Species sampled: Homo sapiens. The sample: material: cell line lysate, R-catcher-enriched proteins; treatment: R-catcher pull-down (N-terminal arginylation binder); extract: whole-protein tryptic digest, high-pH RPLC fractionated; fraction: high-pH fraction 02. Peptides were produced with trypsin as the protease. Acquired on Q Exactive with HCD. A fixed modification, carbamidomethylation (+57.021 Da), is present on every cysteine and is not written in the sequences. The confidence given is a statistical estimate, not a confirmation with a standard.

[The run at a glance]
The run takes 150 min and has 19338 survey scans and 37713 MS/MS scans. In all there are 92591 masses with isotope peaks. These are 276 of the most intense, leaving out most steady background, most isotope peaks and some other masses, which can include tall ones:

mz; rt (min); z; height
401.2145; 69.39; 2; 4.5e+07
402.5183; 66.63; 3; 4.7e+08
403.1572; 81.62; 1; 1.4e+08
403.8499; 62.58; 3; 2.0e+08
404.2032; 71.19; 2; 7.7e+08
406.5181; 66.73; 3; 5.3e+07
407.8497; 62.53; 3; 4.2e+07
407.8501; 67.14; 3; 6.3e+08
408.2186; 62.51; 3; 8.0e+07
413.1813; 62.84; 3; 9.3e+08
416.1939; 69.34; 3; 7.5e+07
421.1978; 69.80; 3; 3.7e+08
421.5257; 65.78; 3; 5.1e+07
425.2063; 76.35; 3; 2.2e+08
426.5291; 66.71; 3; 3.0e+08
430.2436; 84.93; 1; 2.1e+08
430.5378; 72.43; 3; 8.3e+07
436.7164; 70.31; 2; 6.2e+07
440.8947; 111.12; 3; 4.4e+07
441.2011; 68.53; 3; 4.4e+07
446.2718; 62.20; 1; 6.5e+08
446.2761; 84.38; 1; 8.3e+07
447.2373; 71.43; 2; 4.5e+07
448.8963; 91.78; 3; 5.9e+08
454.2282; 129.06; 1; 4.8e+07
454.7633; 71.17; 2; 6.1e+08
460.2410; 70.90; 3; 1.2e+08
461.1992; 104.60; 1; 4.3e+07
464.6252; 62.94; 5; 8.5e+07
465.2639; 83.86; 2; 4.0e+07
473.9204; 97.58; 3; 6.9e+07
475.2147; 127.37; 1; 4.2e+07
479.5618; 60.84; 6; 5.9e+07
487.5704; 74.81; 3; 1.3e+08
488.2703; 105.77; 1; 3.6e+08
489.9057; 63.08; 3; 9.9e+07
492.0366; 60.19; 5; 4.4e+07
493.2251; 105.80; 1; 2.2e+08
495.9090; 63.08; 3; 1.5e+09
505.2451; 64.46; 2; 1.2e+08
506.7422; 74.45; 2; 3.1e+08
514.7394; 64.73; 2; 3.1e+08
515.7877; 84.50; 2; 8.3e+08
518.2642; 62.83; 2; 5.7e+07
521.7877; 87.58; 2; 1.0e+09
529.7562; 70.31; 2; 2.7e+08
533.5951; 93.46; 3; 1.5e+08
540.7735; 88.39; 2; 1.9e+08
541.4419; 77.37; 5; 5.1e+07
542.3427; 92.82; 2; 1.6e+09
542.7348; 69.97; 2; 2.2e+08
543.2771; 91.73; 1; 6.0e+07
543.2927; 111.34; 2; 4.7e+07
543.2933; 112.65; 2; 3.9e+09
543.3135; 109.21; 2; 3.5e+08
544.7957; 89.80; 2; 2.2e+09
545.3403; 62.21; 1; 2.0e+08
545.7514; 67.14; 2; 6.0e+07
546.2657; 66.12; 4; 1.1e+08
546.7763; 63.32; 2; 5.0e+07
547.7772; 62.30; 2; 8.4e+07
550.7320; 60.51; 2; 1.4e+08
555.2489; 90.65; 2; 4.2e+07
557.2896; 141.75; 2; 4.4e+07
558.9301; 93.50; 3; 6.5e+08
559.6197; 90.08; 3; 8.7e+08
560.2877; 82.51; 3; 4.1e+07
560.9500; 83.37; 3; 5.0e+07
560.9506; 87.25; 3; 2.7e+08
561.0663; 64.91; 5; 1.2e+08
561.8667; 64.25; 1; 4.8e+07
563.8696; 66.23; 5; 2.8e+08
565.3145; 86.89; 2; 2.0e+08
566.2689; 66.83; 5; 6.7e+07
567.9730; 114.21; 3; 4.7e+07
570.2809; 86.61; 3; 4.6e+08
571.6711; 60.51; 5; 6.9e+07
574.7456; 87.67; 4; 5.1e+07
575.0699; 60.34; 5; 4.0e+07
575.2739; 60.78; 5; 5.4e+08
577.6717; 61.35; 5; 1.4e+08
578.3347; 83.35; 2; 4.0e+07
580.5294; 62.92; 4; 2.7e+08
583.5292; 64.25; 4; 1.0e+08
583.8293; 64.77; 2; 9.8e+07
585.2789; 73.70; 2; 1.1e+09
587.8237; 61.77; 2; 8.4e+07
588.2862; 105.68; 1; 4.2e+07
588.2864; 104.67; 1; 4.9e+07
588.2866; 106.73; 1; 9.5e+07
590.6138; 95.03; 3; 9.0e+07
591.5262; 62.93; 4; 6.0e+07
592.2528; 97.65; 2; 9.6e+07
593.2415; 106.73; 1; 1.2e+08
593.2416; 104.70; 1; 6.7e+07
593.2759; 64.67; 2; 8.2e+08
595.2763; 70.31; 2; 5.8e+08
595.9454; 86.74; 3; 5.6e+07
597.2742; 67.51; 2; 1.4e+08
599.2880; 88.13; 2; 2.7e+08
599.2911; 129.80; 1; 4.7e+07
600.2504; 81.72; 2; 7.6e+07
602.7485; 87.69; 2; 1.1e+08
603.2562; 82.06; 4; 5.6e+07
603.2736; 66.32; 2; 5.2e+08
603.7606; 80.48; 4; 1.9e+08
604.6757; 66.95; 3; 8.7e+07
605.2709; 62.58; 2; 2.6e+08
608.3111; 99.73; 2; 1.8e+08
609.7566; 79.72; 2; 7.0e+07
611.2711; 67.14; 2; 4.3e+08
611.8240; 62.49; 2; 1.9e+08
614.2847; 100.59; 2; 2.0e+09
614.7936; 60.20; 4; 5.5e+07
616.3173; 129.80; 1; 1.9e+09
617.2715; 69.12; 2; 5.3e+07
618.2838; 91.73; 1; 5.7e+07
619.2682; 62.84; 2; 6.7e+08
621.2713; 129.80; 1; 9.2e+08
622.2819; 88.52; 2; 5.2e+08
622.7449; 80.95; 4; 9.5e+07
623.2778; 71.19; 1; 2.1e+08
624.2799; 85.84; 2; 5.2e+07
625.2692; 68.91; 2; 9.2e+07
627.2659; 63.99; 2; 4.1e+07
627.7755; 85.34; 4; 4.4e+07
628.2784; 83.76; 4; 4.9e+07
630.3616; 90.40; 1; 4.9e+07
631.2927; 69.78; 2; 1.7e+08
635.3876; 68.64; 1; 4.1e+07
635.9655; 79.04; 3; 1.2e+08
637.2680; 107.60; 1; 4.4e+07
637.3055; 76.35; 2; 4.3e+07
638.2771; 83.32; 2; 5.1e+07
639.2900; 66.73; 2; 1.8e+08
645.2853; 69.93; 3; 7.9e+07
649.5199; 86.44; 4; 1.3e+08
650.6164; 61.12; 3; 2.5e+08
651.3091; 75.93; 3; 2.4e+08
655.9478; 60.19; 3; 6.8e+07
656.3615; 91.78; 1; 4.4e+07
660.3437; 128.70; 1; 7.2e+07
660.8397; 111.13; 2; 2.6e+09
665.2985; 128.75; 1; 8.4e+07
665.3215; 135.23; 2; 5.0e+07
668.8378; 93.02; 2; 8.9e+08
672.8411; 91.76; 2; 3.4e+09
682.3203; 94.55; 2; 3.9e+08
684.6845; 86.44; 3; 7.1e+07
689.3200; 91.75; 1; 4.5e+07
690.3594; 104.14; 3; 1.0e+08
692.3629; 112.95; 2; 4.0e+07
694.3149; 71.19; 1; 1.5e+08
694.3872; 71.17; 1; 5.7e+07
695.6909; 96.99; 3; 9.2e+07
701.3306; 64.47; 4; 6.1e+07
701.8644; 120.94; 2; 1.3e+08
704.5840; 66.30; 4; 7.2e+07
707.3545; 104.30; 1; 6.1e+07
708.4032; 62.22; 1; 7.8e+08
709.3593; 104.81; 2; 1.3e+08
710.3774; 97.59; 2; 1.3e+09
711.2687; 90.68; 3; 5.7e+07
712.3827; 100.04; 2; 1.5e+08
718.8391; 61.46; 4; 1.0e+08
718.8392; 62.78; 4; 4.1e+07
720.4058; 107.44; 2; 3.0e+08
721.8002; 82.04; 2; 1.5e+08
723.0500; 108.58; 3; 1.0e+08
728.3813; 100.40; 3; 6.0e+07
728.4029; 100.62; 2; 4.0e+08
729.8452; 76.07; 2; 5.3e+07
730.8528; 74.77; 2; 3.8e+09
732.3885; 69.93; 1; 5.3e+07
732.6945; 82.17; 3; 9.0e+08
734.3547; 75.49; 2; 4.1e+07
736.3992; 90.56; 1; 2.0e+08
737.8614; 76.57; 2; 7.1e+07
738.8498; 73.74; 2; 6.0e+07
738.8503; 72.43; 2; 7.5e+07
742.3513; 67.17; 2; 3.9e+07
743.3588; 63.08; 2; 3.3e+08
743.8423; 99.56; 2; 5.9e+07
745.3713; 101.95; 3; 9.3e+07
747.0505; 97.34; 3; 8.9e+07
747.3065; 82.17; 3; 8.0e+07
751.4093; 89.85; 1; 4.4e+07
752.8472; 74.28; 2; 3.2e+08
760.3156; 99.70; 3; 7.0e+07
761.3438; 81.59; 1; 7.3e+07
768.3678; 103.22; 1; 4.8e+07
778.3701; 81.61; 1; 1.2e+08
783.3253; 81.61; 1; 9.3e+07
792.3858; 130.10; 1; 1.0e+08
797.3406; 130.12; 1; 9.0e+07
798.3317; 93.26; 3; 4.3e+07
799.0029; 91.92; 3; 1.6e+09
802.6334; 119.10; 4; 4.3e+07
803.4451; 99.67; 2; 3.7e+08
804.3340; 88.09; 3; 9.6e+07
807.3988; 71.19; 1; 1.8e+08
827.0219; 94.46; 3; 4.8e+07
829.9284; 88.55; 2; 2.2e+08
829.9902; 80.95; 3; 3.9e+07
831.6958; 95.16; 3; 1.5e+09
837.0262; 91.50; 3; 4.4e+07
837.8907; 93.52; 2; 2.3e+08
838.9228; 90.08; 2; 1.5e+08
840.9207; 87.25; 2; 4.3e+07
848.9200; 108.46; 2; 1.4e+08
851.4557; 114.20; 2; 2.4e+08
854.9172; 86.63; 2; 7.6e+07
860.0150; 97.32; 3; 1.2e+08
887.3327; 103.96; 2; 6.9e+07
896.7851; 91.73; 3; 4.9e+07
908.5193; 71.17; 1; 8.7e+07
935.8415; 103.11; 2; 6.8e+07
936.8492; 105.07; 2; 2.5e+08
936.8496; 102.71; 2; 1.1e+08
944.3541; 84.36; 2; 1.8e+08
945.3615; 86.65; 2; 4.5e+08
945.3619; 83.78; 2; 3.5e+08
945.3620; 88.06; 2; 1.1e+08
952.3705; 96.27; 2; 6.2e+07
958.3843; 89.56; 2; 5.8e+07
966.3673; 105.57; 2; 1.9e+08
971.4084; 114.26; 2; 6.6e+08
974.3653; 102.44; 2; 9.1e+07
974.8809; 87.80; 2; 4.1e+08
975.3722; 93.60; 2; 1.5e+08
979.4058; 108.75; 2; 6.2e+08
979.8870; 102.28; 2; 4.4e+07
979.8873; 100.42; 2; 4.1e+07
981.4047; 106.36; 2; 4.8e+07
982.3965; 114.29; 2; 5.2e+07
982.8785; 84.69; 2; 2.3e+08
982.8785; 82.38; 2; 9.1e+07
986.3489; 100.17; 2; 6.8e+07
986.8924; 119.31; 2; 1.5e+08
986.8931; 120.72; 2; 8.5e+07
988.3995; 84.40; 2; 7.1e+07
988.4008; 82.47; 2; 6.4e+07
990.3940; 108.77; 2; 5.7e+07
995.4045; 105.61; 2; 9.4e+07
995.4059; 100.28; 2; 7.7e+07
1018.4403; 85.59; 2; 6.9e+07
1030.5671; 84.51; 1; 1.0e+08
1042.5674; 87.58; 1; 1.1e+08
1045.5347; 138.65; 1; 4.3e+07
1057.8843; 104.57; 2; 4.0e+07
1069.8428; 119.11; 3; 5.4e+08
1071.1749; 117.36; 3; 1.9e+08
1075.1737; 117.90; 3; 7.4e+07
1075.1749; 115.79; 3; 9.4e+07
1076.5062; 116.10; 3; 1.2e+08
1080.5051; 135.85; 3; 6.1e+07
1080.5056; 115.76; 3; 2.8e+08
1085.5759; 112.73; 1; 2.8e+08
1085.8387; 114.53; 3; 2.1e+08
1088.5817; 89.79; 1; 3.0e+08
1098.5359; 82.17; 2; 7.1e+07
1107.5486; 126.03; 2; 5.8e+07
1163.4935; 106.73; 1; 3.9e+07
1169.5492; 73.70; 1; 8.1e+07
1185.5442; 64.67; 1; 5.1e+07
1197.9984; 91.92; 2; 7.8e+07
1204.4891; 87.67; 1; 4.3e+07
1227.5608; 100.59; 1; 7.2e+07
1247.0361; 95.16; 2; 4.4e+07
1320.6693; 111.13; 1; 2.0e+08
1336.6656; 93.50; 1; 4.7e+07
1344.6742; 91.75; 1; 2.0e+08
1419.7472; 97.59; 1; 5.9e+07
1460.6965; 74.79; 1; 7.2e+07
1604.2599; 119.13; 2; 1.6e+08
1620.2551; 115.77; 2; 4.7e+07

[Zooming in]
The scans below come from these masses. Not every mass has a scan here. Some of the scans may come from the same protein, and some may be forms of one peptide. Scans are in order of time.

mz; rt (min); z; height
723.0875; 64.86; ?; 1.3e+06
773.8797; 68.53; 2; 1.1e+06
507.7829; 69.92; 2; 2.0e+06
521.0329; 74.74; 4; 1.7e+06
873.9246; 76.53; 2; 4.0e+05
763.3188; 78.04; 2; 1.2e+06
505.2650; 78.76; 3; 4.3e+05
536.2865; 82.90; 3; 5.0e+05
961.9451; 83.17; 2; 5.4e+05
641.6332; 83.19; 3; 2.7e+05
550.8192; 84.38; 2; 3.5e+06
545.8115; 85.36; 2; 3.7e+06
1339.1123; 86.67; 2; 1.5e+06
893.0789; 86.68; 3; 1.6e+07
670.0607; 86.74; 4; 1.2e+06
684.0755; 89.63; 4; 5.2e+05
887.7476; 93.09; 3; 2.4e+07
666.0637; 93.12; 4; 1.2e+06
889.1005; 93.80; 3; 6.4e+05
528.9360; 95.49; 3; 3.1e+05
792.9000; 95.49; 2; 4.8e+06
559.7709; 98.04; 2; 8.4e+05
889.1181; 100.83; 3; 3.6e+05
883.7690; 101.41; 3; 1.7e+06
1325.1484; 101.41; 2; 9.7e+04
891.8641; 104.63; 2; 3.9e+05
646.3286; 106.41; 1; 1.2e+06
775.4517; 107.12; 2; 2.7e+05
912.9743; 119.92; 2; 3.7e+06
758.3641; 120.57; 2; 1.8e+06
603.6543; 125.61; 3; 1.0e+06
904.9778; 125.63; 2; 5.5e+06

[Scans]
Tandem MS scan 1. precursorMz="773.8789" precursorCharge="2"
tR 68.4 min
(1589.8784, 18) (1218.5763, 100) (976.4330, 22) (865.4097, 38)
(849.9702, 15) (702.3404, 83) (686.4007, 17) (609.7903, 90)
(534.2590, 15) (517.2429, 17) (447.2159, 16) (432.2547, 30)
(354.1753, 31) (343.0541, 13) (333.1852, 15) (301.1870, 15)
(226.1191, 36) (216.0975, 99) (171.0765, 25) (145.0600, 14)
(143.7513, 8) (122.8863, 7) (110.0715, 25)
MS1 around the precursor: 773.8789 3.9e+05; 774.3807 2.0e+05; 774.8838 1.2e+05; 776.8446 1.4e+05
Potential peptides:
#1 SGALPQQYPASGENK (99%)
Source protein: Zinc finger transcription factor Trps1 (TRPS1, Q9UHF7)
Fragment annotation: 145.0600 -> b2, 216.0975 -> b3, 226.1191 -> internal-PQ, 354.1753 -> internal-PQQ, 447.2159 -> y4, 517.2429 -> internal-PQQY, 534.2590 -> y5, 609.7903 -> y11++, 702.3404 -> y7, 865.4097 -> y8, 976.4330 -> y9-NH3, 1218.5763 -> y11

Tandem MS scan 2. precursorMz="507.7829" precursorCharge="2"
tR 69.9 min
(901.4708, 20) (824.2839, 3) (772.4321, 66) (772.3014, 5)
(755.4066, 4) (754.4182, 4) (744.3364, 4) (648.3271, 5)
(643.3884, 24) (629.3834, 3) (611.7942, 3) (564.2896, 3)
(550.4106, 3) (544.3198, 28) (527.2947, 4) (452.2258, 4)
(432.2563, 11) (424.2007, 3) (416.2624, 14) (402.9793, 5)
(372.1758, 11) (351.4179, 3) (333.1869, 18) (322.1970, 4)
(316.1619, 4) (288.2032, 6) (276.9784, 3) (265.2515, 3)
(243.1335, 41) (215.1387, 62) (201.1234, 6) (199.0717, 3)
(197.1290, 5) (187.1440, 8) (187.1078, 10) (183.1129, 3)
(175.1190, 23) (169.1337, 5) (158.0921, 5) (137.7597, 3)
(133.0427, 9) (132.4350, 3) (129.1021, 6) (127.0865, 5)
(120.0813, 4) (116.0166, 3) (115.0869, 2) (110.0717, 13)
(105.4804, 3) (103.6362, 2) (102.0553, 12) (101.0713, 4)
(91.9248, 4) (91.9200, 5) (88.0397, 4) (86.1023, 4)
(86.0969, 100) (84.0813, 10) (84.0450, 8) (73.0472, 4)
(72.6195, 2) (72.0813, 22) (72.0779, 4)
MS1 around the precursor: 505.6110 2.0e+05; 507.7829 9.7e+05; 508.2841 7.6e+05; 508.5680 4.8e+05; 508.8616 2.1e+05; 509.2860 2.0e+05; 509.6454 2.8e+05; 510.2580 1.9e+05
Potential peptides:
#1 LEEVQQLR (99%)
Source protein: Centrosomal protein of 85 kDa (CEP85, Q6P2H3)
Fragment annotation: 72.0813 -> V immonium, 84.0450 -> E-H2O immonium, 86.0969 -> L/I immonium, 101.0713 -> Q immonium, 102.0553 -> E immonium, 158.0921 -> y1-NH3, 175.1190 -> y1, 215.1387 -> a2, 243.1335 -> b2, 288.2032 -> y2, 322.1970 -> y5++, 372.1758 -> b3, 416.2624 -> y3, 527.2947 -> y4-NH3, 544.3198 -> y4, 643.3884 -> y5, 754.4182 -> y6-H2O, 755.4066 -> y6-NH3, 772.4321 -> y6, 901.4708 -> y7

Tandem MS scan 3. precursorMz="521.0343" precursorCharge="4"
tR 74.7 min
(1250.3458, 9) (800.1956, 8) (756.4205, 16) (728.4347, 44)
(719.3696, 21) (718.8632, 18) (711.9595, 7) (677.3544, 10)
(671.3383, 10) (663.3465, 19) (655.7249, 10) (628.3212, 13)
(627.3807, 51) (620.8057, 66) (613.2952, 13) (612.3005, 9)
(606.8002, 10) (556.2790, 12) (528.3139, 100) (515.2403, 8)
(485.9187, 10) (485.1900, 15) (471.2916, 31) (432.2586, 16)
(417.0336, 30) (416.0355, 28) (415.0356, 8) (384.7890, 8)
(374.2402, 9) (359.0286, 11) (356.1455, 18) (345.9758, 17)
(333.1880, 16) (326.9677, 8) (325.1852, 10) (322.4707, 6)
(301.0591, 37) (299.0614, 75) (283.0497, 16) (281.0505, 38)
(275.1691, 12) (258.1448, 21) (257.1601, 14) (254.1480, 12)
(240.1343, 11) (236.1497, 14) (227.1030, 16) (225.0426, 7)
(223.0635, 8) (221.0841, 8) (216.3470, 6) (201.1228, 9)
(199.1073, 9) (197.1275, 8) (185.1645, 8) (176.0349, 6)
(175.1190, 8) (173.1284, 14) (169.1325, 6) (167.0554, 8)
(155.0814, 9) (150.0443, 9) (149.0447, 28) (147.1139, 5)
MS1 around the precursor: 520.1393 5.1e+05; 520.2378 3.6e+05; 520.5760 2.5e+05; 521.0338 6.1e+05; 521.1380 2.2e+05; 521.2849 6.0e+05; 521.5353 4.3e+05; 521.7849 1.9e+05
Potential peptides:
#1 KEAGELKPEEEITVGPVQK (99%)
Source protein: Coatomer subunit beta (COPB1, P53618)
Fragment annotation: 147.1139 -> y1, 155.0814 -> internal-GP, 169.1325 -> internal-PV-CO, 173.1284 -> internal-TV-CO, 197.1275 -> internal-PV, 199.1073 -> internal-PE-CO, 201.1228 -> internal-TV, 227.1030 -> internal-PE, 236.1497 -> y4++, 240.1343 -> b2-H2O, 254.1480 -> internal-VGP, 257.1601 -> y2-H2O, 258.1448 -> b2, 275.1691 -> y2, 325.1852 -> internal-PVQ, 356.1455 -> internal-PEE, 374.2402 -> y3, 471.2916 -> y4, 485.1900 -> internal-PEEE, 515.2403 -> b5, 528.3139 -> y5, 556.2790 -> b10++, 612.3005 -> b11-NH3++, 620.8057 -> b11++, 627.3807 -> y6, 628.3212 -> b6, 663.3465 -> y12++, 677.3544 -> b12++, 718.8632 -> b13-H2O++, 719.3696 -> b13-NH3++, 728.4347 -> y7, 756.4205 -> b7

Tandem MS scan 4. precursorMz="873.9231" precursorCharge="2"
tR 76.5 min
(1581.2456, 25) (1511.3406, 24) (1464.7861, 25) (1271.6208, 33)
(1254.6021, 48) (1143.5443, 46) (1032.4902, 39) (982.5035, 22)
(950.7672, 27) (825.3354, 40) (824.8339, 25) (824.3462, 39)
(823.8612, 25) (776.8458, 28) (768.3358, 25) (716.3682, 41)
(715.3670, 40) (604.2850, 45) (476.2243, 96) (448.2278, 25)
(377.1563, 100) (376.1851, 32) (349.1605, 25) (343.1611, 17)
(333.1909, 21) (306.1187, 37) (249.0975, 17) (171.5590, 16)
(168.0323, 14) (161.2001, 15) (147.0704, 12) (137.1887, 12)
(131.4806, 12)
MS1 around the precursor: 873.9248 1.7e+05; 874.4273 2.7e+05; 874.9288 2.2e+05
Potential peptides:
#1 (-17.03)-QHGAVQSGGLNPELNDK (90%)
Source protein: Zinc finger transcription factor Trps1 (TRPS1, Q9UHF7)
Fragment annotation: 249.0975 -> b2, 306.1187 -> b3, 343.1611 -> internal-LND, 349.1605 -> a4, 376.1851 -> y3, 377.1563 -> b4, 448.2278 -> a5, 476.2243 -> b5, 604.2850 -> b6, 715.3670 -> y6, 1032.4902 -> b11, 1143.5443 -> y11, 1254.6021 -> y12-NH3, 1271.6208 -> y12

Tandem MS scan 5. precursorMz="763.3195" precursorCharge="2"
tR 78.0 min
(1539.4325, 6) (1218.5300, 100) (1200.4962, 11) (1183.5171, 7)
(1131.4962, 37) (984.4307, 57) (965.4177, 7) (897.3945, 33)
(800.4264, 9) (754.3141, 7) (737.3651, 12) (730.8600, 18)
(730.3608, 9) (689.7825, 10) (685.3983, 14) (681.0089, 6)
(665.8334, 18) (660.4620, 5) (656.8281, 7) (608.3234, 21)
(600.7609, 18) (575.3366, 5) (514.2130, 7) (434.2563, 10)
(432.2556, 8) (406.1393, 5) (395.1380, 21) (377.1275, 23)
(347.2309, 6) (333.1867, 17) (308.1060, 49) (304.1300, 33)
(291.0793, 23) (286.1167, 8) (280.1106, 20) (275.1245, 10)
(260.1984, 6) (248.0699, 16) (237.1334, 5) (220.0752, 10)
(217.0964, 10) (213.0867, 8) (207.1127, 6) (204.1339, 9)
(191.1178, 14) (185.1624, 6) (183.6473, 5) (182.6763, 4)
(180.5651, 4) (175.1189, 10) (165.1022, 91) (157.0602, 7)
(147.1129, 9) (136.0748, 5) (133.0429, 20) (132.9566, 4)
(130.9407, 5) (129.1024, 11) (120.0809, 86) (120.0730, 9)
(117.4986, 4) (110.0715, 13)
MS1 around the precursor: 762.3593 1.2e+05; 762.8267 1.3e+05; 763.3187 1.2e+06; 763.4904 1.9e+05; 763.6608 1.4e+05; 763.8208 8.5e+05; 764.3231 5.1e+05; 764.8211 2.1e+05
Potential peptides:
#1 FCSFSCESSSSLK (99%)
Source protein: Zinc finger transcription factor Trps1 (TRPS1, Q9UHF7)
Fragment annotation: 120.0809 -> F immonium, 129.1024 -> y1-H2O, 133.0429 -> C(cam) immonium, 147.1129 -> y1, 220.0752 -> internal-CS-CO, 248.0699 -> internal-CS, 260.1984 -> y2, 280.1106 -> a2, 308.1060 -> b2, 347.2309 -> y3, 377.1275 -> b3-H2O, 395.1380 -> b3, 434.2563 -> y4, 600.7609 -> y11-H2O++, 608.3234 -> y6, 689.7825 -> y12++, 737.3651 -> y7, 754.3141 -> p-H2O++, 897.3945 -> y8, 984.4307 -> y9, 1131.4962 -> y10, 1218.5300 -> y11

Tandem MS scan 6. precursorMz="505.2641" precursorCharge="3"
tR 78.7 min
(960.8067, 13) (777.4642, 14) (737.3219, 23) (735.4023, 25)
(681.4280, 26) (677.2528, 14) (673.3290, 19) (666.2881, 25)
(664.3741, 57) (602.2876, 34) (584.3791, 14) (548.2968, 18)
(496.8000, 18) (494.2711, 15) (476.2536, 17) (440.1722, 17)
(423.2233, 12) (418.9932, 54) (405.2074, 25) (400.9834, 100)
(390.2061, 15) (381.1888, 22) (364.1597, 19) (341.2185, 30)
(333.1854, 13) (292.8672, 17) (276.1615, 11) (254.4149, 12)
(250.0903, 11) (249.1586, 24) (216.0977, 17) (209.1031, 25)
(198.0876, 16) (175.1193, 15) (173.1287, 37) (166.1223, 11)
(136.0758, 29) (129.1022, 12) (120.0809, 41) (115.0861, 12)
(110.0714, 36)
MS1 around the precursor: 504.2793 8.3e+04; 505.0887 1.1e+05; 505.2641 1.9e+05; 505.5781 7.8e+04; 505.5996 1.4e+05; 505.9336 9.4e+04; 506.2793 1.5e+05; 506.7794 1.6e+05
Potential peptides:
#1 AHATLLGLANM(+15.99)ETR (99%)
Source protein: Nuclear pore complex protein Nup133 (NUP133, Q8WUM0)
Fragment annotation: 110.0714 -> H immonium, 175.1193 -> y1, 209.1031 -> b2, 276.1615 -> y2, 381.1888 -> b4, 405.2074 -> y3, 476.2536 -> b5-H2O, 494.2711 -> b5, 602.2876 -> y5-CH4SO, 664.3741 -> b7, 666.2881 -> y5, 673.3290 -> y6-CH4SO, 737.3219 -> y6, 777.4642 -> b8

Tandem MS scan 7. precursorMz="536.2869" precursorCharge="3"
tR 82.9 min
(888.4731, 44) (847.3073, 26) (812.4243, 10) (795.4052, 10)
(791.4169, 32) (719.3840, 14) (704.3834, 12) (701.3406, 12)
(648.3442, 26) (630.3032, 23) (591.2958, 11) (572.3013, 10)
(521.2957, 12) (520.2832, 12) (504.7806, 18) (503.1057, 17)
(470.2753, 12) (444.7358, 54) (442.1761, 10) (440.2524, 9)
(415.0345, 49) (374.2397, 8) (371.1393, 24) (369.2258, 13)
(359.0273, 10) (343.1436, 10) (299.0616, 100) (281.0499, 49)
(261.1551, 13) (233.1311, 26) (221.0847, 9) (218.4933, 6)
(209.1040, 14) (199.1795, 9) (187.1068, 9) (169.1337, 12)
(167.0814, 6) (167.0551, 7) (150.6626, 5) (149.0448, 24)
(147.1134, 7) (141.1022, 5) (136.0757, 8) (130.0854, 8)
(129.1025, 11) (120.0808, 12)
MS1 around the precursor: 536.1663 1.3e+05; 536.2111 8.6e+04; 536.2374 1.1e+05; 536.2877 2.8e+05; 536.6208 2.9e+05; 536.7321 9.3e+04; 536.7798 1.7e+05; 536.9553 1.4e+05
Potential peptides:
#1 AHPTLQAPSLEDVTK (99%)
Source protein: Rho guanine nucleotide exchange factor 17 (ARHGEF17, Q96PE2)
Fragment annotation: 129.1025 -> y1-H2O, 130.0854 -> y1-NH3, 147.1134 -> y1, 209.1040 -> b2, 440.2524 -> internal-PTLQ, 444.7358 -> y8++, 520.2832 -> b5, 591.2958 -> y5, 648.3442 -> b6, 704.3834 -> y6, 719.3840 -> b7, 791.4169 -> y7, 888.4731 -> y8

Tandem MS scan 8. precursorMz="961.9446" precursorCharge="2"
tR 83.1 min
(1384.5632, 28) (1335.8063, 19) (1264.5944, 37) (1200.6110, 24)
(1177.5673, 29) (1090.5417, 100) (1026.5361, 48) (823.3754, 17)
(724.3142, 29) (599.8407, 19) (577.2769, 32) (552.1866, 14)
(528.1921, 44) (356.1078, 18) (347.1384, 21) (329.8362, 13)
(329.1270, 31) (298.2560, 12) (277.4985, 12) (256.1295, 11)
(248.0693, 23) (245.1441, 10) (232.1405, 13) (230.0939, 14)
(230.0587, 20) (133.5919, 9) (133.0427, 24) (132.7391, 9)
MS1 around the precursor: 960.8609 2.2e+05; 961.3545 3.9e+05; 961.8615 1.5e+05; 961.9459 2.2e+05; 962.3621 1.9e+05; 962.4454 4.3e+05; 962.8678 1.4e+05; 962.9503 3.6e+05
Potential peptides:
#1 EEDATLSSPAVVM(+15.99)PTM(+15.99)GR (90%)
Source protein: Methylmalonate-semialdehyde/malonate-semialdehyde dehydrogenase [acylating], mitochondrial (ALDH6A1, Q02252)
Fragment annotation: 232.1405 -> y2, 256.1295 -> internal-SPA, 356.1078 -> b3-H2O, 528.1921 -> b5-H2O, 577.2769 -> y5, 724.3142 -> y6, 823.3754 -> y7, 1026.5361 -> y10-CH4SO, 1090.5417 -> y10, 1177.5673 -> y11, 1200.6110 -> y12-CH4SO, 1264.5944 -> y12

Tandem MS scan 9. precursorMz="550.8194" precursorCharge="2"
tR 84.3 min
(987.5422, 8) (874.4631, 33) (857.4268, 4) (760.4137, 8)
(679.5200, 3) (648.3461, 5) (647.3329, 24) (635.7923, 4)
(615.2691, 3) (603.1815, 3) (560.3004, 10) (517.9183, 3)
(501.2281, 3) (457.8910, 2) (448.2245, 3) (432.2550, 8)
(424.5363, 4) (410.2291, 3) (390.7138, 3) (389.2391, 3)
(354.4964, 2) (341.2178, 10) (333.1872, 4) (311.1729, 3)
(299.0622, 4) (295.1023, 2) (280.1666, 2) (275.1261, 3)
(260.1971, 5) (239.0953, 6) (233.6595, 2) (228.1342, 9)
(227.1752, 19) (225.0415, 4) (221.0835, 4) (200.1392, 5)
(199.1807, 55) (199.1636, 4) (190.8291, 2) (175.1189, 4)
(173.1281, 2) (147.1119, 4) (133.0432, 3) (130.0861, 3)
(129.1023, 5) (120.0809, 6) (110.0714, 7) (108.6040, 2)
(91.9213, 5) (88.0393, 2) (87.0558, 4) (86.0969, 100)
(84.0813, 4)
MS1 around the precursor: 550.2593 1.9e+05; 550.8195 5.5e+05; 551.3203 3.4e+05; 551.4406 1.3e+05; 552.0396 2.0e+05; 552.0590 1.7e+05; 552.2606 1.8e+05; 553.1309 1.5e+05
Potential peptides:
#1 ILNLSGNELK (99%)
Source protein: Nuclear RNA export factor 1 (NXF1, Q9UBU9)
Fragment annotation: 84.0813 -> K-NH3 immonium, 86.0969 -> L/I immonium, 87.0558 -> N immonium, 129.1023 -> y1-H2O, 130.0861 -> y1-NH3, 147.1119 -> y1, 199.1807 -> a2, 200.1392 -> internal-LN-CO, 227.1752 -> b2, 228.1342 -> internal-LN, 260.1971 -> y2, 341.2178 -> b3, 389.2391 -> y3, 560.3004 -> y5, 647.3329 -> y6, 760.4137 -> y7, 857.4268 -> y8-NH3, 874.4631 -> y8, 987.5422 -> y9

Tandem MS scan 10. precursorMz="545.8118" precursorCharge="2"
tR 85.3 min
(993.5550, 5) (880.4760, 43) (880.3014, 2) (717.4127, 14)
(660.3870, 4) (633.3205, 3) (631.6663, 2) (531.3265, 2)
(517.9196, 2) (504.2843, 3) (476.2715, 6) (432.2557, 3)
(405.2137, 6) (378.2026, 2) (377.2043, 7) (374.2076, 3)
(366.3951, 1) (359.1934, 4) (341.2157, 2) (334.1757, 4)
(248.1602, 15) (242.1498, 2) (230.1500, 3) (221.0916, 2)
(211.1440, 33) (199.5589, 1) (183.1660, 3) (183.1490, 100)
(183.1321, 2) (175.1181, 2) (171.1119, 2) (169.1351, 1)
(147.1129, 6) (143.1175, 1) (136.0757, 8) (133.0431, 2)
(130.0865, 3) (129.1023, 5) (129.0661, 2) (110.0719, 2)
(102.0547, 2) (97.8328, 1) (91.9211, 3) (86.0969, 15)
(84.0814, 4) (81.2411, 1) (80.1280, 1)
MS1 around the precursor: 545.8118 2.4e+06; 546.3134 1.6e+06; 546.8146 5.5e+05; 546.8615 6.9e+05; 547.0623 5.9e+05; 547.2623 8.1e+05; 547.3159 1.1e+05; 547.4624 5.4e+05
Potential peptides:
#1 PIYGLAVETK (99%)
Source protein: Zinc finger transcription factor Trps1 (TRPS1, Q9UHF7)
Fragment annotation: 84.0814 -> K-NH3 immonium, 86.0969 -> L/I immonium, 102.0547 -> E immonium, 129.1023 -> y1-H2O, 130.0865 -> y1-NH3, 136.0757 -> Y immonium, 143.1175 -> internal-GL-CO, 147.1129 -> y1, 171.1119 -> internal-GL, 183.1490 -> a2, 211.1440 -> b2, 221.0916 -> internal-YG, 230.1500 -> y2-H2O, 242.1498 -> internal-GLA, 248.1602 -> y2, 334.1757 -> internal-IYG, 341.2157 -> internal-GLAV, 359.1934 -> y3-H2O, 374.2076 -> b3, 377.2043 -> y3, 405.2137 -> internal-YGLA, 476.2715 -> y4, 660.3870 -> y6, 717.4127 -> y7, 880.4760 -> y8, 993.5550 -> y9

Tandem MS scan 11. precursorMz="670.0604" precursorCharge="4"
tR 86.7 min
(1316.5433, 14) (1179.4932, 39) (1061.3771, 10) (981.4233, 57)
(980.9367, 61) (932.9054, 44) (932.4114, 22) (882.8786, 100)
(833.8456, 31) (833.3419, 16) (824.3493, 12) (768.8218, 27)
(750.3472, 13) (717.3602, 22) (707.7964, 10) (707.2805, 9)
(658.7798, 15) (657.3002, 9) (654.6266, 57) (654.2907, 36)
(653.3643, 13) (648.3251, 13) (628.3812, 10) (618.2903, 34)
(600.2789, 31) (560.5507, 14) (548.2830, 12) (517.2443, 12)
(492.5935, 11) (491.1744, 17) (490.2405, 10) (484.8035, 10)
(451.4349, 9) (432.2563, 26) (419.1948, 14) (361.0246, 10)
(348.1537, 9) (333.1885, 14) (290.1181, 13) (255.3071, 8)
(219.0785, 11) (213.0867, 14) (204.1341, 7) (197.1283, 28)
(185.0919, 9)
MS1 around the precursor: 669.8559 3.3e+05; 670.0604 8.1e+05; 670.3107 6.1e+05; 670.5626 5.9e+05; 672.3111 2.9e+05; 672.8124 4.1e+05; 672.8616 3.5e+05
Potential peptides:
#1 SIM(+15.99)AAAGVPVVEGYHGEDQSDQCLK (99%)
Source protein: Methylcrotonoyl-CoA carboxylase subunit alpha, mitochondrial (MCCC1, Q96RQ3)
Fragment annotation: 197.1283 -> internal-VP, 219.0785 -> internal-M(+15.99)A, 290.1181 -> internal-M(+15.99)AA, 348.1537 -> b3, 419.1948 -> b4, 548.2830 -> y4, 600.2789 -> b7-H2O, 618.2903 -> b7, 653.3643 -> b8-CH4SO, 654.2907 -> y17+++, 654.6266 -> y17+++ isotope, 658.7798 -> y11++, 717.3602 -> b8, 750.3472 -> y6, 768.8218 -> y13++, 833.3419 -> y14++, 882.8786 -> y15++, 932.4114 -> y16++, 932.9054 -> y16++ isotope, 980.9367 -> y17++, 1179.4932 -> y10, 1316.5433 -> y11

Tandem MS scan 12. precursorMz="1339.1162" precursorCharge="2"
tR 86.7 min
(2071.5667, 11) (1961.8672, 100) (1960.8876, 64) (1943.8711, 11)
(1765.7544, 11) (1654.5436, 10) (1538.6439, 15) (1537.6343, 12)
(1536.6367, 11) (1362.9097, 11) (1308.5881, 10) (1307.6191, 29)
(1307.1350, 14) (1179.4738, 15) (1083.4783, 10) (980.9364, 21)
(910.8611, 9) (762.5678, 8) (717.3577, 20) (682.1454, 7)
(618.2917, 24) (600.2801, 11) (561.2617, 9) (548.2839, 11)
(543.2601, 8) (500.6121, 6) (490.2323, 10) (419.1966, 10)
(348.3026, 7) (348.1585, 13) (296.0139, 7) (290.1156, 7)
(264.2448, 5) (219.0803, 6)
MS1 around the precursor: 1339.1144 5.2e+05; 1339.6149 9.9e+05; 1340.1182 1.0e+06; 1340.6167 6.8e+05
Same neutral mass as scan 11, at another charge and at about the same time. The peaks in common include that scan's b3, b4, b7, b8, y4 and y17++.
Potential peptides:
#1 SIM(+15.99)AAAGVPVVEGYHGEDQSDQCLK (90%)
Source protein: Methylcrotonoyl-CoA carboxylase subunit alpha, mitochondrial (MCCC1, Q96RQ3)
Fragment annotation: 219.0803 -> internal-M(+15.99)A, 290.1156 -> internal-M(+15.99)AA, 348.1585 -> b3, 419.1966 -> b4, 490.2323 -> b5, 543.2601 -> b6-H2O, 548.2839 -> y4, 600.2801 -> b7-H2O, 618.2917 -> b7, 717.3577 -> b8, 980.9364 -> y17++, 1536.6367 -> y13, 1537.6343 -> y13 isotope, 1538.6439 -> y13 2nd isotope, 1960.8876 -> y17

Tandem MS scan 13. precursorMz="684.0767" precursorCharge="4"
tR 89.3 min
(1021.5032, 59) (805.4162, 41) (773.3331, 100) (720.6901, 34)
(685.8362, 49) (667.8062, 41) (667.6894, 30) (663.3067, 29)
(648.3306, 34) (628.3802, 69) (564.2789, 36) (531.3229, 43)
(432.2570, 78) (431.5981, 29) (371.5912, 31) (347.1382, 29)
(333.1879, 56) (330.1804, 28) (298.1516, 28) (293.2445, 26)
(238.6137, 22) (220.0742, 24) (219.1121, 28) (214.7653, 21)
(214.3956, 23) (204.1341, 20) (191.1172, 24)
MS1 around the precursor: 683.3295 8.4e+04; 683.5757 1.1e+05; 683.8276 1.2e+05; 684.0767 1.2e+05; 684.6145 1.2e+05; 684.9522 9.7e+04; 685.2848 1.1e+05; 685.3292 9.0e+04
Potential peptides: no reliable match

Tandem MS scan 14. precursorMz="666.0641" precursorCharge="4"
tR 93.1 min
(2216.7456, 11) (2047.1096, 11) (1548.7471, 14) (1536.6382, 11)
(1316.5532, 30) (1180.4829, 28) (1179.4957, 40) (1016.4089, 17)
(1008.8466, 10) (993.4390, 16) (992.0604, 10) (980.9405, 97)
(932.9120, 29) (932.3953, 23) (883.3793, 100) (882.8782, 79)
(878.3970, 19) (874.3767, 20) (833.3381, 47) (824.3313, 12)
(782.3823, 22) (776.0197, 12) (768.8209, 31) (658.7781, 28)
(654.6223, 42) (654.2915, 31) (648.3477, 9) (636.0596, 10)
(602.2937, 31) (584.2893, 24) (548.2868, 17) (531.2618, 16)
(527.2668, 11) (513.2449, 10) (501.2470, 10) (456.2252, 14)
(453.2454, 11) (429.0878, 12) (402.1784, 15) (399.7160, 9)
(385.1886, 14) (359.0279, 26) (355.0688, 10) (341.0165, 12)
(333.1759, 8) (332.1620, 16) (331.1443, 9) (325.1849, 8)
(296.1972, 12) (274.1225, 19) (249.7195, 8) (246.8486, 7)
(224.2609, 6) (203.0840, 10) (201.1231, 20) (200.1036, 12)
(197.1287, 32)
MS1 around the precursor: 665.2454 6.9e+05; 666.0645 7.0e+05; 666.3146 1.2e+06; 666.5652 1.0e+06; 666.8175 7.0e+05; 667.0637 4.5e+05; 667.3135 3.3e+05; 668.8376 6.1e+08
Relative to scan 11, the neutral mass is about 15.99 Da lighter. The peaks in common include scan 11's y11, y11++, y13++, y14++, y15++, y16++, y17++ and y17+++. Shifted by that mass: scan 11's b3 to 332.1620, b7 to 602.2937.
Potential peptides:
#1 SIMAAAGVPVVEGYHGEDQSDQCLK (99%)
Source protein: Methylcrotonoyl-CoA carboxylase subunit alpha, mitochondrial (MCCC1, Q96RQ3)
Fragment annotation: 197.1287 -> internal-VP, 200.1036 -> internal-AAG, 201.1231 -> b2, 203.0840 -> internal-MA, 274.1225 -> internal-CL, 296.1972 -> internal-VPV, 325.1849 -> internal-AGVP, 332.1620 -> b3, 385.1886 -> b4-H2O, 402.1784 -> internal-QCL, 456.2252 -> b5-H2O, 527.2668 -> b6-H2O, 531.2618 -> y4-NH3, 548.2868 -> y4, 584.2893 -> b7-H2O, 602.2937 -> b7, 654.2915 -> y17+++, 654.6223 -> y17+++ isotope, 658.7781 -> y11++, 768.8209 -> y13++, 824.3313 -> y14-H2O++, 833.3381 -> y14++, 874.3767 -> y15-NH3++, 878.3970 -> y7, 882.8782 -> y15++, 883.3793 -> y15++ isotope, 932.3953 -> y16++, 980.9405 -> y17++, 993.4390 -> y8, 1179.4957 -> y10, 1316.5532 -> y11, 1536.6382 -> y13

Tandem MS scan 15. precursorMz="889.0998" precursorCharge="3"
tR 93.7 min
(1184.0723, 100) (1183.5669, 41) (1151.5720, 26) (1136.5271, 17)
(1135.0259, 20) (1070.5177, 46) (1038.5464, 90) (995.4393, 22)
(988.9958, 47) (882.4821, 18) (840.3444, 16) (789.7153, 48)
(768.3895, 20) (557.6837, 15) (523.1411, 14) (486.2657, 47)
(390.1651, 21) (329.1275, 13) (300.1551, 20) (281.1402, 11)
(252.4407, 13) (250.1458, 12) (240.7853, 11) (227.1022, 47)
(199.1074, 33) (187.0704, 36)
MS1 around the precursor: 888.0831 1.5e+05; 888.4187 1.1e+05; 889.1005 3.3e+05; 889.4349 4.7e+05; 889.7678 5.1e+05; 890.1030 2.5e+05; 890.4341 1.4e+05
Potential peptides:
#1 DALPEYSTFDVNM(+15.99)KPVVQEPNQK (90%)
Source protein: Large ribosomal subunit protein bL19m (MRPL19, P49406)
Fragment annotation: 187.0704 -> b2, 199.1074 -> internal-PE-CO, 227.1022 -> internal-PE, 300.1551 -> b3, 390.1651 -> internal-PEY, 486.2657 -> y4, 988.9958 -> y17++, 1038.5464 -> y9, 1070.5177 -> y18++, 1135.0259 -> y19++, 1151.5720 -> y20-CH4SO++, 1183.5669 -> y20++, 1184.0723 -> y20++ isotope

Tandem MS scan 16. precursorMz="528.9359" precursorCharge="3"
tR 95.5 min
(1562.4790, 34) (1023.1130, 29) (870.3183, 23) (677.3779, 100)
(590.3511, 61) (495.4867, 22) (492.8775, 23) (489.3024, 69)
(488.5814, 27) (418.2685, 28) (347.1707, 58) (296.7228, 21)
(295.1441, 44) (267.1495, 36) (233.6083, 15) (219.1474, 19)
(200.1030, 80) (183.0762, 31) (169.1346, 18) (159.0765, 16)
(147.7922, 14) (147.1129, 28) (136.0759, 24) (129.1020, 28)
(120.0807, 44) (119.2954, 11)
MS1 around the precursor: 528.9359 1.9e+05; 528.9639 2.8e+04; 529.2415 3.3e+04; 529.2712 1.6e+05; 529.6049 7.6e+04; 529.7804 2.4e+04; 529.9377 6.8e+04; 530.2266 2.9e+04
Potential peptides:
#1 AQFFVEDASTASALK (99%)
Source protein: Nuclear RNA export factor 1 (NXF1, Q9UBU9)
Fragment annotation: 120.0807 -> F immonium, 129.1020 -> y1-H2O, 147.1129 -> y1, 159.0765 -> internal-AS, 183.0762 -> b2-NH3, 200.1030 -> b2, 267.1495 -> internal-FF-CO, 295.1441 -> internal-FF, 347.1707 -> b3, 418.2685 -> y4, 489.3024 -> y5, 590.3511 -> y6, 677.3779 -> y7

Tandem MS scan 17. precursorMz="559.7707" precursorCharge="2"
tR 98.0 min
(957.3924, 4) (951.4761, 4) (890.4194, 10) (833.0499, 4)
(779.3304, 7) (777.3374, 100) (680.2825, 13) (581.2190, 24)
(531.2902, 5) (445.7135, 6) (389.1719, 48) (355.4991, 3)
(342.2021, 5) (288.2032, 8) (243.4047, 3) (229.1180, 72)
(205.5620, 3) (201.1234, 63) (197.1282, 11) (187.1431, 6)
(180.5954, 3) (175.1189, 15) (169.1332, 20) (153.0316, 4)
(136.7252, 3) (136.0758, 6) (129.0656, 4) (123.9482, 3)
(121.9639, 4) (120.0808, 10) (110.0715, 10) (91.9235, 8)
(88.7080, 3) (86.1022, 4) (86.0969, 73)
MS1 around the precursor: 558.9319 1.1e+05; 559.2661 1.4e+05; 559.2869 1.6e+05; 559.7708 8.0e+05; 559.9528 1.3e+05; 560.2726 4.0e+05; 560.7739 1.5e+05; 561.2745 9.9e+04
Potential peptides:
#1 DLLPVMCDR (99%)
Source protein: Ubiquitin carboxyl-terminal hydrolase 7 (USP7, Q93009)
Fragment annotation: 86.0969 -> L/I immonium, 169.1332 -> internal-PV-CO, 175.1189 -> y1, 197.1282 -> internal-PV, 201.1234 -> a2, 229.1180 -> b2, 342.2021 -> b3, 389.1719 -> y6++, 445.7135 -> y7++, 581.2190 -> y4, 680.2825 -> y5, 777.3374 -> y6, 890.4194 -> y7

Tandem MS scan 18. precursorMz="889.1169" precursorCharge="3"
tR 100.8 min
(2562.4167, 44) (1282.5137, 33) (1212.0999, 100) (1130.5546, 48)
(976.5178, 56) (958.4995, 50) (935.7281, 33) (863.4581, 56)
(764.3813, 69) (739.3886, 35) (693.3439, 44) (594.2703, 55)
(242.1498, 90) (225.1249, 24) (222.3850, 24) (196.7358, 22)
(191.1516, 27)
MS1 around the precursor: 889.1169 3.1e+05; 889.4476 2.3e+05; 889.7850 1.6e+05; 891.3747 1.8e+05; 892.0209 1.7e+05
Potential peptides:
#1 LQYSEEPAGREDSLILVAVSSSGEK at M+1 (90%)
Source protein: Rap guanine nucleotide exchange factor-like 1 (RAPGEFL1, Q9UHV5)
Fragment annotation: 225.1249 -> b2-NH3, 242.1498 -> b2, 594.2703 -> y6, 693.3439 -> y7, 764.3813 -> y8, 863.4581 -> y9, 976.5178 -> y10, 1130.5546 -> y22++, 1212.0999 -> y23++

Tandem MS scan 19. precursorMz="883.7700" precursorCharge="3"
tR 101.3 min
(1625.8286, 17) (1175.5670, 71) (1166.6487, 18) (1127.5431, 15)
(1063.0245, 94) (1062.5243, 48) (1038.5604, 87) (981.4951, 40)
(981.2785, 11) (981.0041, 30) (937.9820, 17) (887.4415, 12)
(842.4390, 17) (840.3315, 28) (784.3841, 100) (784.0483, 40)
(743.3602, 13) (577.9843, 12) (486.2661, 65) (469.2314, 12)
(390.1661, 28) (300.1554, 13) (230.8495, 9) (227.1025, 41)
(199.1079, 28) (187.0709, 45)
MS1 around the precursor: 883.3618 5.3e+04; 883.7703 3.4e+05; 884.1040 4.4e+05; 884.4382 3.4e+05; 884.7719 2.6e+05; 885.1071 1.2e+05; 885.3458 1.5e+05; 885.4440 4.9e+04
Relative to scan 15, this peptide measures about 15.99 Da lighter. The peaks in common include scan 15's b2, b3, y4 and y9. Shifted by that mass, divided by the ion's charge: scan 15's y18++ to 1062.5243, y20++ to 1175.5670.
Potential peptides:
#1 DALPEYSTFDVNMKPVVQEPNQK (90%)
Source protein: Large ribosomal subunit protein bL19m (MRPL19, P49406)
Fragment annotation: 187.0709 -> b2, 199.1079 -> internal-PE-CO, 227.1025 -> internal-PE, 300.1554 -> b3, 390.1661 -> internal-PEY, 486.2661 -> y4, 743.3602 -> y6, 784.0483 -> y20+++, 784.3841 -> y20+++ isotope, 842.4390 -> y7, 1038.5604 -> y9, 1062.5243 -> y18++, 1063.0245 -> y18++ isotope, 1166.6487 -> y10, 1175.5670 -> y20++, 1625.8286 -> y14

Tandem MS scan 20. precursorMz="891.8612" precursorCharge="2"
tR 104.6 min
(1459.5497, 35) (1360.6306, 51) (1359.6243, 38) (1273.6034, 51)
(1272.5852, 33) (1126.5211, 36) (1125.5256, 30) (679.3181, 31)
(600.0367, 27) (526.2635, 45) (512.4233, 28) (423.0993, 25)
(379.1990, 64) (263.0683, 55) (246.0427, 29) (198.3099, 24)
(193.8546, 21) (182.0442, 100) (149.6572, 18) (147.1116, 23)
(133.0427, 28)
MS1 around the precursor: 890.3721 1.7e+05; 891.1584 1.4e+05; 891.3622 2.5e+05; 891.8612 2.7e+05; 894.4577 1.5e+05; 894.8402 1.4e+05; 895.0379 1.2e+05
Potential peptides:
#1 DM(+15.99)CSFDNEQLFTMK at M+1 (99%)
Source protein: Protein kinase C iota type (PRKCI, P41743)
Fragment annotation: 133.0427 -> C(cam) immonium, 147.1116 -> y1, 263.0683 -> b2, 379.1990 -> y3, 423.0993 -> b3, 526.2635 -> y4, 1125.5256 -> y9, 1126.5211 -> y9 isotope, 1272.5852 -> y10, 1359.6243 -> y11, 1360.6306 -> y11 isotope

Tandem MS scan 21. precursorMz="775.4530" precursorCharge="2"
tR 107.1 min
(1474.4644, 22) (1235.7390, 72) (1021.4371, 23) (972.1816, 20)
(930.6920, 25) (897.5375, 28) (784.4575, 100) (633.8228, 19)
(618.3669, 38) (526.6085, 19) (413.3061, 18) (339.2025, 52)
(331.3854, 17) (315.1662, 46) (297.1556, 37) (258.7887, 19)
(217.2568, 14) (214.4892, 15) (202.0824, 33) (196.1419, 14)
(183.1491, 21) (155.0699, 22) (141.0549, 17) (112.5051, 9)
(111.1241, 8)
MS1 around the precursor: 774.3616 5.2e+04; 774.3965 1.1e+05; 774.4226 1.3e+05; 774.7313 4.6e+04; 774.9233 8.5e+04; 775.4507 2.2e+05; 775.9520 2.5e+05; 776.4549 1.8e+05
Potential peptides:
#1 NSIPLQLPVEALQK (90%)
Source protein: F-box/LRR-repeat protein 6 (FBXL6, Q8N531)
Fragment annotation: 202.0824 -> b2, 297.1556 -> b3-H2O, 315.1662 -> b3, 339.2025 -> internal-PLQ, 618.3669 -> y11++, 784.4575 -> y7, 897.5375 -> y8, 1235.7390 -> y11

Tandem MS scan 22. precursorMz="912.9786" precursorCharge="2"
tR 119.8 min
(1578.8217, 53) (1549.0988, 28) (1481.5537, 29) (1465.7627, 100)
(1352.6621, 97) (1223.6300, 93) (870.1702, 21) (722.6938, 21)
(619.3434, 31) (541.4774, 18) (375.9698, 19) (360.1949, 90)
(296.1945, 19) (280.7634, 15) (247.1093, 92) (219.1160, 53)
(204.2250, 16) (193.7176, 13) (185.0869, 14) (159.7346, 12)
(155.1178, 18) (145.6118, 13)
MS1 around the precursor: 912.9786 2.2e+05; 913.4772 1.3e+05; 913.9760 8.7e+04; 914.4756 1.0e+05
Potential peptides:
#1 M(+15.99)VLLESEQFLTELTR (90%)
Source protein: Signal recognition particle 14 kDa protein (SRP14, P37108)
Fragment annotation: 219.1160 -> a2, 247.1093 -> b2, 296.1945 -> b3-CH4SO, 360.1949 -> b3, 619.3434 -> y5, 1223.6300 -> y10, 1352.6621 -> y11, 1465.7627 -> y12, 1578.8217 -> y13

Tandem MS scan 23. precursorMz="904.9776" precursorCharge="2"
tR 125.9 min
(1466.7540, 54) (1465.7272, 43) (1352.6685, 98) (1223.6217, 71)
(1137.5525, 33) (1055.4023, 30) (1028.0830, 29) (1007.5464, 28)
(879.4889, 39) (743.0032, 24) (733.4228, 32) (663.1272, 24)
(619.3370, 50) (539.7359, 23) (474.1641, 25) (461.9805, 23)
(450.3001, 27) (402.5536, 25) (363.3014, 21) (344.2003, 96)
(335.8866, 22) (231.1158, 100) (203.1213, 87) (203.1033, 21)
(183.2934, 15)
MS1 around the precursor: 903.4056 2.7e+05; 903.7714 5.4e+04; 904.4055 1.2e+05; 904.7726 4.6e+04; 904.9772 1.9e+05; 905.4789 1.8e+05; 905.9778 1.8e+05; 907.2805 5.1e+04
Compared with scan 22, the neutral mass is about 16.00 Da lighter. The peaks in common include scan 22's y5, y10 and y11. Moved by the same mass: that scan's b3 to 344.2003.
Potential peptides:
#1 MVLLESEQFLTELTR (99%)
Source protein: Signal recognition particle 14 kDa protein (SRP14, P37108)
Fragment annotation: 203.1213 -> a2, 231.1158 -> b2, 344.2003 -> b3, 619.3370 -> y5, 879.4889 -> y7, 1007.5464 -> y8, 1223.6217 -> y10, 1352.6685 -> y11, 1465.7272 -> y12

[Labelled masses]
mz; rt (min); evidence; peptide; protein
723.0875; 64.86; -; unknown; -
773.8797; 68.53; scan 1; SGALPQQYPASGENK; TRPS1
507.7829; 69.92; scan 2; LEEVQQLR; CEP85
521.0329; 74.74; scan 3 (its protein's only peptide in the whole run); KEAGELKPEEEITVGPVQK; COPB1 (rests on one peptide)
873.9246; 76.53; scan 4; (-17.03)-QHGAVQSGGLNPELNDK; TRPS1
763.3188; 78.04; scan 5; FCSFSCESSSSLK; TRPS1
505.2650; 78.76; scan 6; AHATLLGLANM(+15.99)ETR; NUP133
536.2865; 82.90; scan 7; AHPTLQAPSLEDVTK; ARHGEF17
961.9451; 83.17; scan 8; EEDATLSSPAVVM(+15.99)PTM(+15.99)GR; ALDH6A1
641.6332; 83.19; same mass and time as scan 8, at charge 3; EEDATLSSPAVVM(+15.99)PTM(+15.99)GR; ALDH6A1
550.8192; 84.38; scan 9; ILNLSGNELK; NXF1
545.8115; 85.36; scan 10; PIYGLAVETK; TRPS1
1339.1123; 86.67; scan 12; SIM(+15.99)AAAGVPVVEGYHGEDQSDQCLK; MCCC1
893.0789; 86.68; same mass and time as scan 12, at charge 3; SIM(+15.99)AAAGVPVVEGYHGEDQSDQCLK; MCCC1
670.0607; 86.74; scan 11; SIM(+15.99)AAAGVPVVEGYHGEDQSDQCLK; MCCC1
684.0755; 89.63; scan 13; unknown; -
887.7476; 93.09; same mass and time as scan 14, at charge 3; SIMAAAGVPVVEGYHGEDQSDQCLK; MCCC1
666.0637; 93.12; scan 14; SIMAAAGVPVVEGYHGEDQSDQCLK; MCCC1
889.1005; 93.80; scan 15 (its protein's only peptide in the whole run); DALPEYSTFDVNM(+15.99)KPVVQEPNQK; MRPL19 (rests on one peptide)
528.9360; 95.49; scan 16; AQFFVEDASTASALK; NXF1
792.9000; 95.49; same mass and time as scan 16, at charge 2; AQFFVEDASTASALK; NXF1
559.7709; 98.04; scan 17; DLLPVMCDR; USP7
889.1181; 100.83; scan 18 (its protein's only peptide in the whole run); LQYSEEPAGREDSLILVAVSSSGEK at M+1; RAPGEFL1 (rests on one peptide)
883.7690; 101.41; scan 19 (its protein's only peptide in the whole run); DALPEYSTFDVNMKPVVQEPNQK; MRPL19 (rests on one peptide)
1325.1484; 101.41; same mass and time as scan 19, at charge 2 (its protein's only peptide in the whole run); DALPEYSTFDVNMKPVVQEPNQK; MRPL19 (rests on one peptide)
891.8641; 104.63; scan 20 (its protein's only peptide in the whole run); DM(+15.99)CSFDNEQLFTMK at M+1; PRKCI (rests on one peptide)
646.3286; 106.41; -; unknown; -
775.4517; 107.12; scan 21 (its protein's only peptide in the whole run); NSIPLQLPVEALQK; FBXL6 (rests on one peptide)
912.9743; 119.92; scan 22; M(+15.99)VLLESEQFLTELTR; SRP14
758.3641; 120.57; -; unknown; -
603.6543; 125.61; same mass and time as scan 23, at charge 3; MVLLESEQFLTELTR; SRP14
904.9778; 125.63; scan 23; MVLLESEQFLTELTR; SRP14

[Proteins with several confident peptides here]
- Scans 1, 4, 5 and 10: 4 peptides of Zinc finger transcription factor Trps1 (TRPS1, Q9UHF7). These scans cover residues 438-450, 458-474, 841-850 and 863-877 of its 1281 residues.
- Scans 9 and 16: 2 peptides of Nuclear RNA export factor 1 (NXF1, Q9UBU9). These scans cover residues 159-173 and 295-304 of its 619 residues.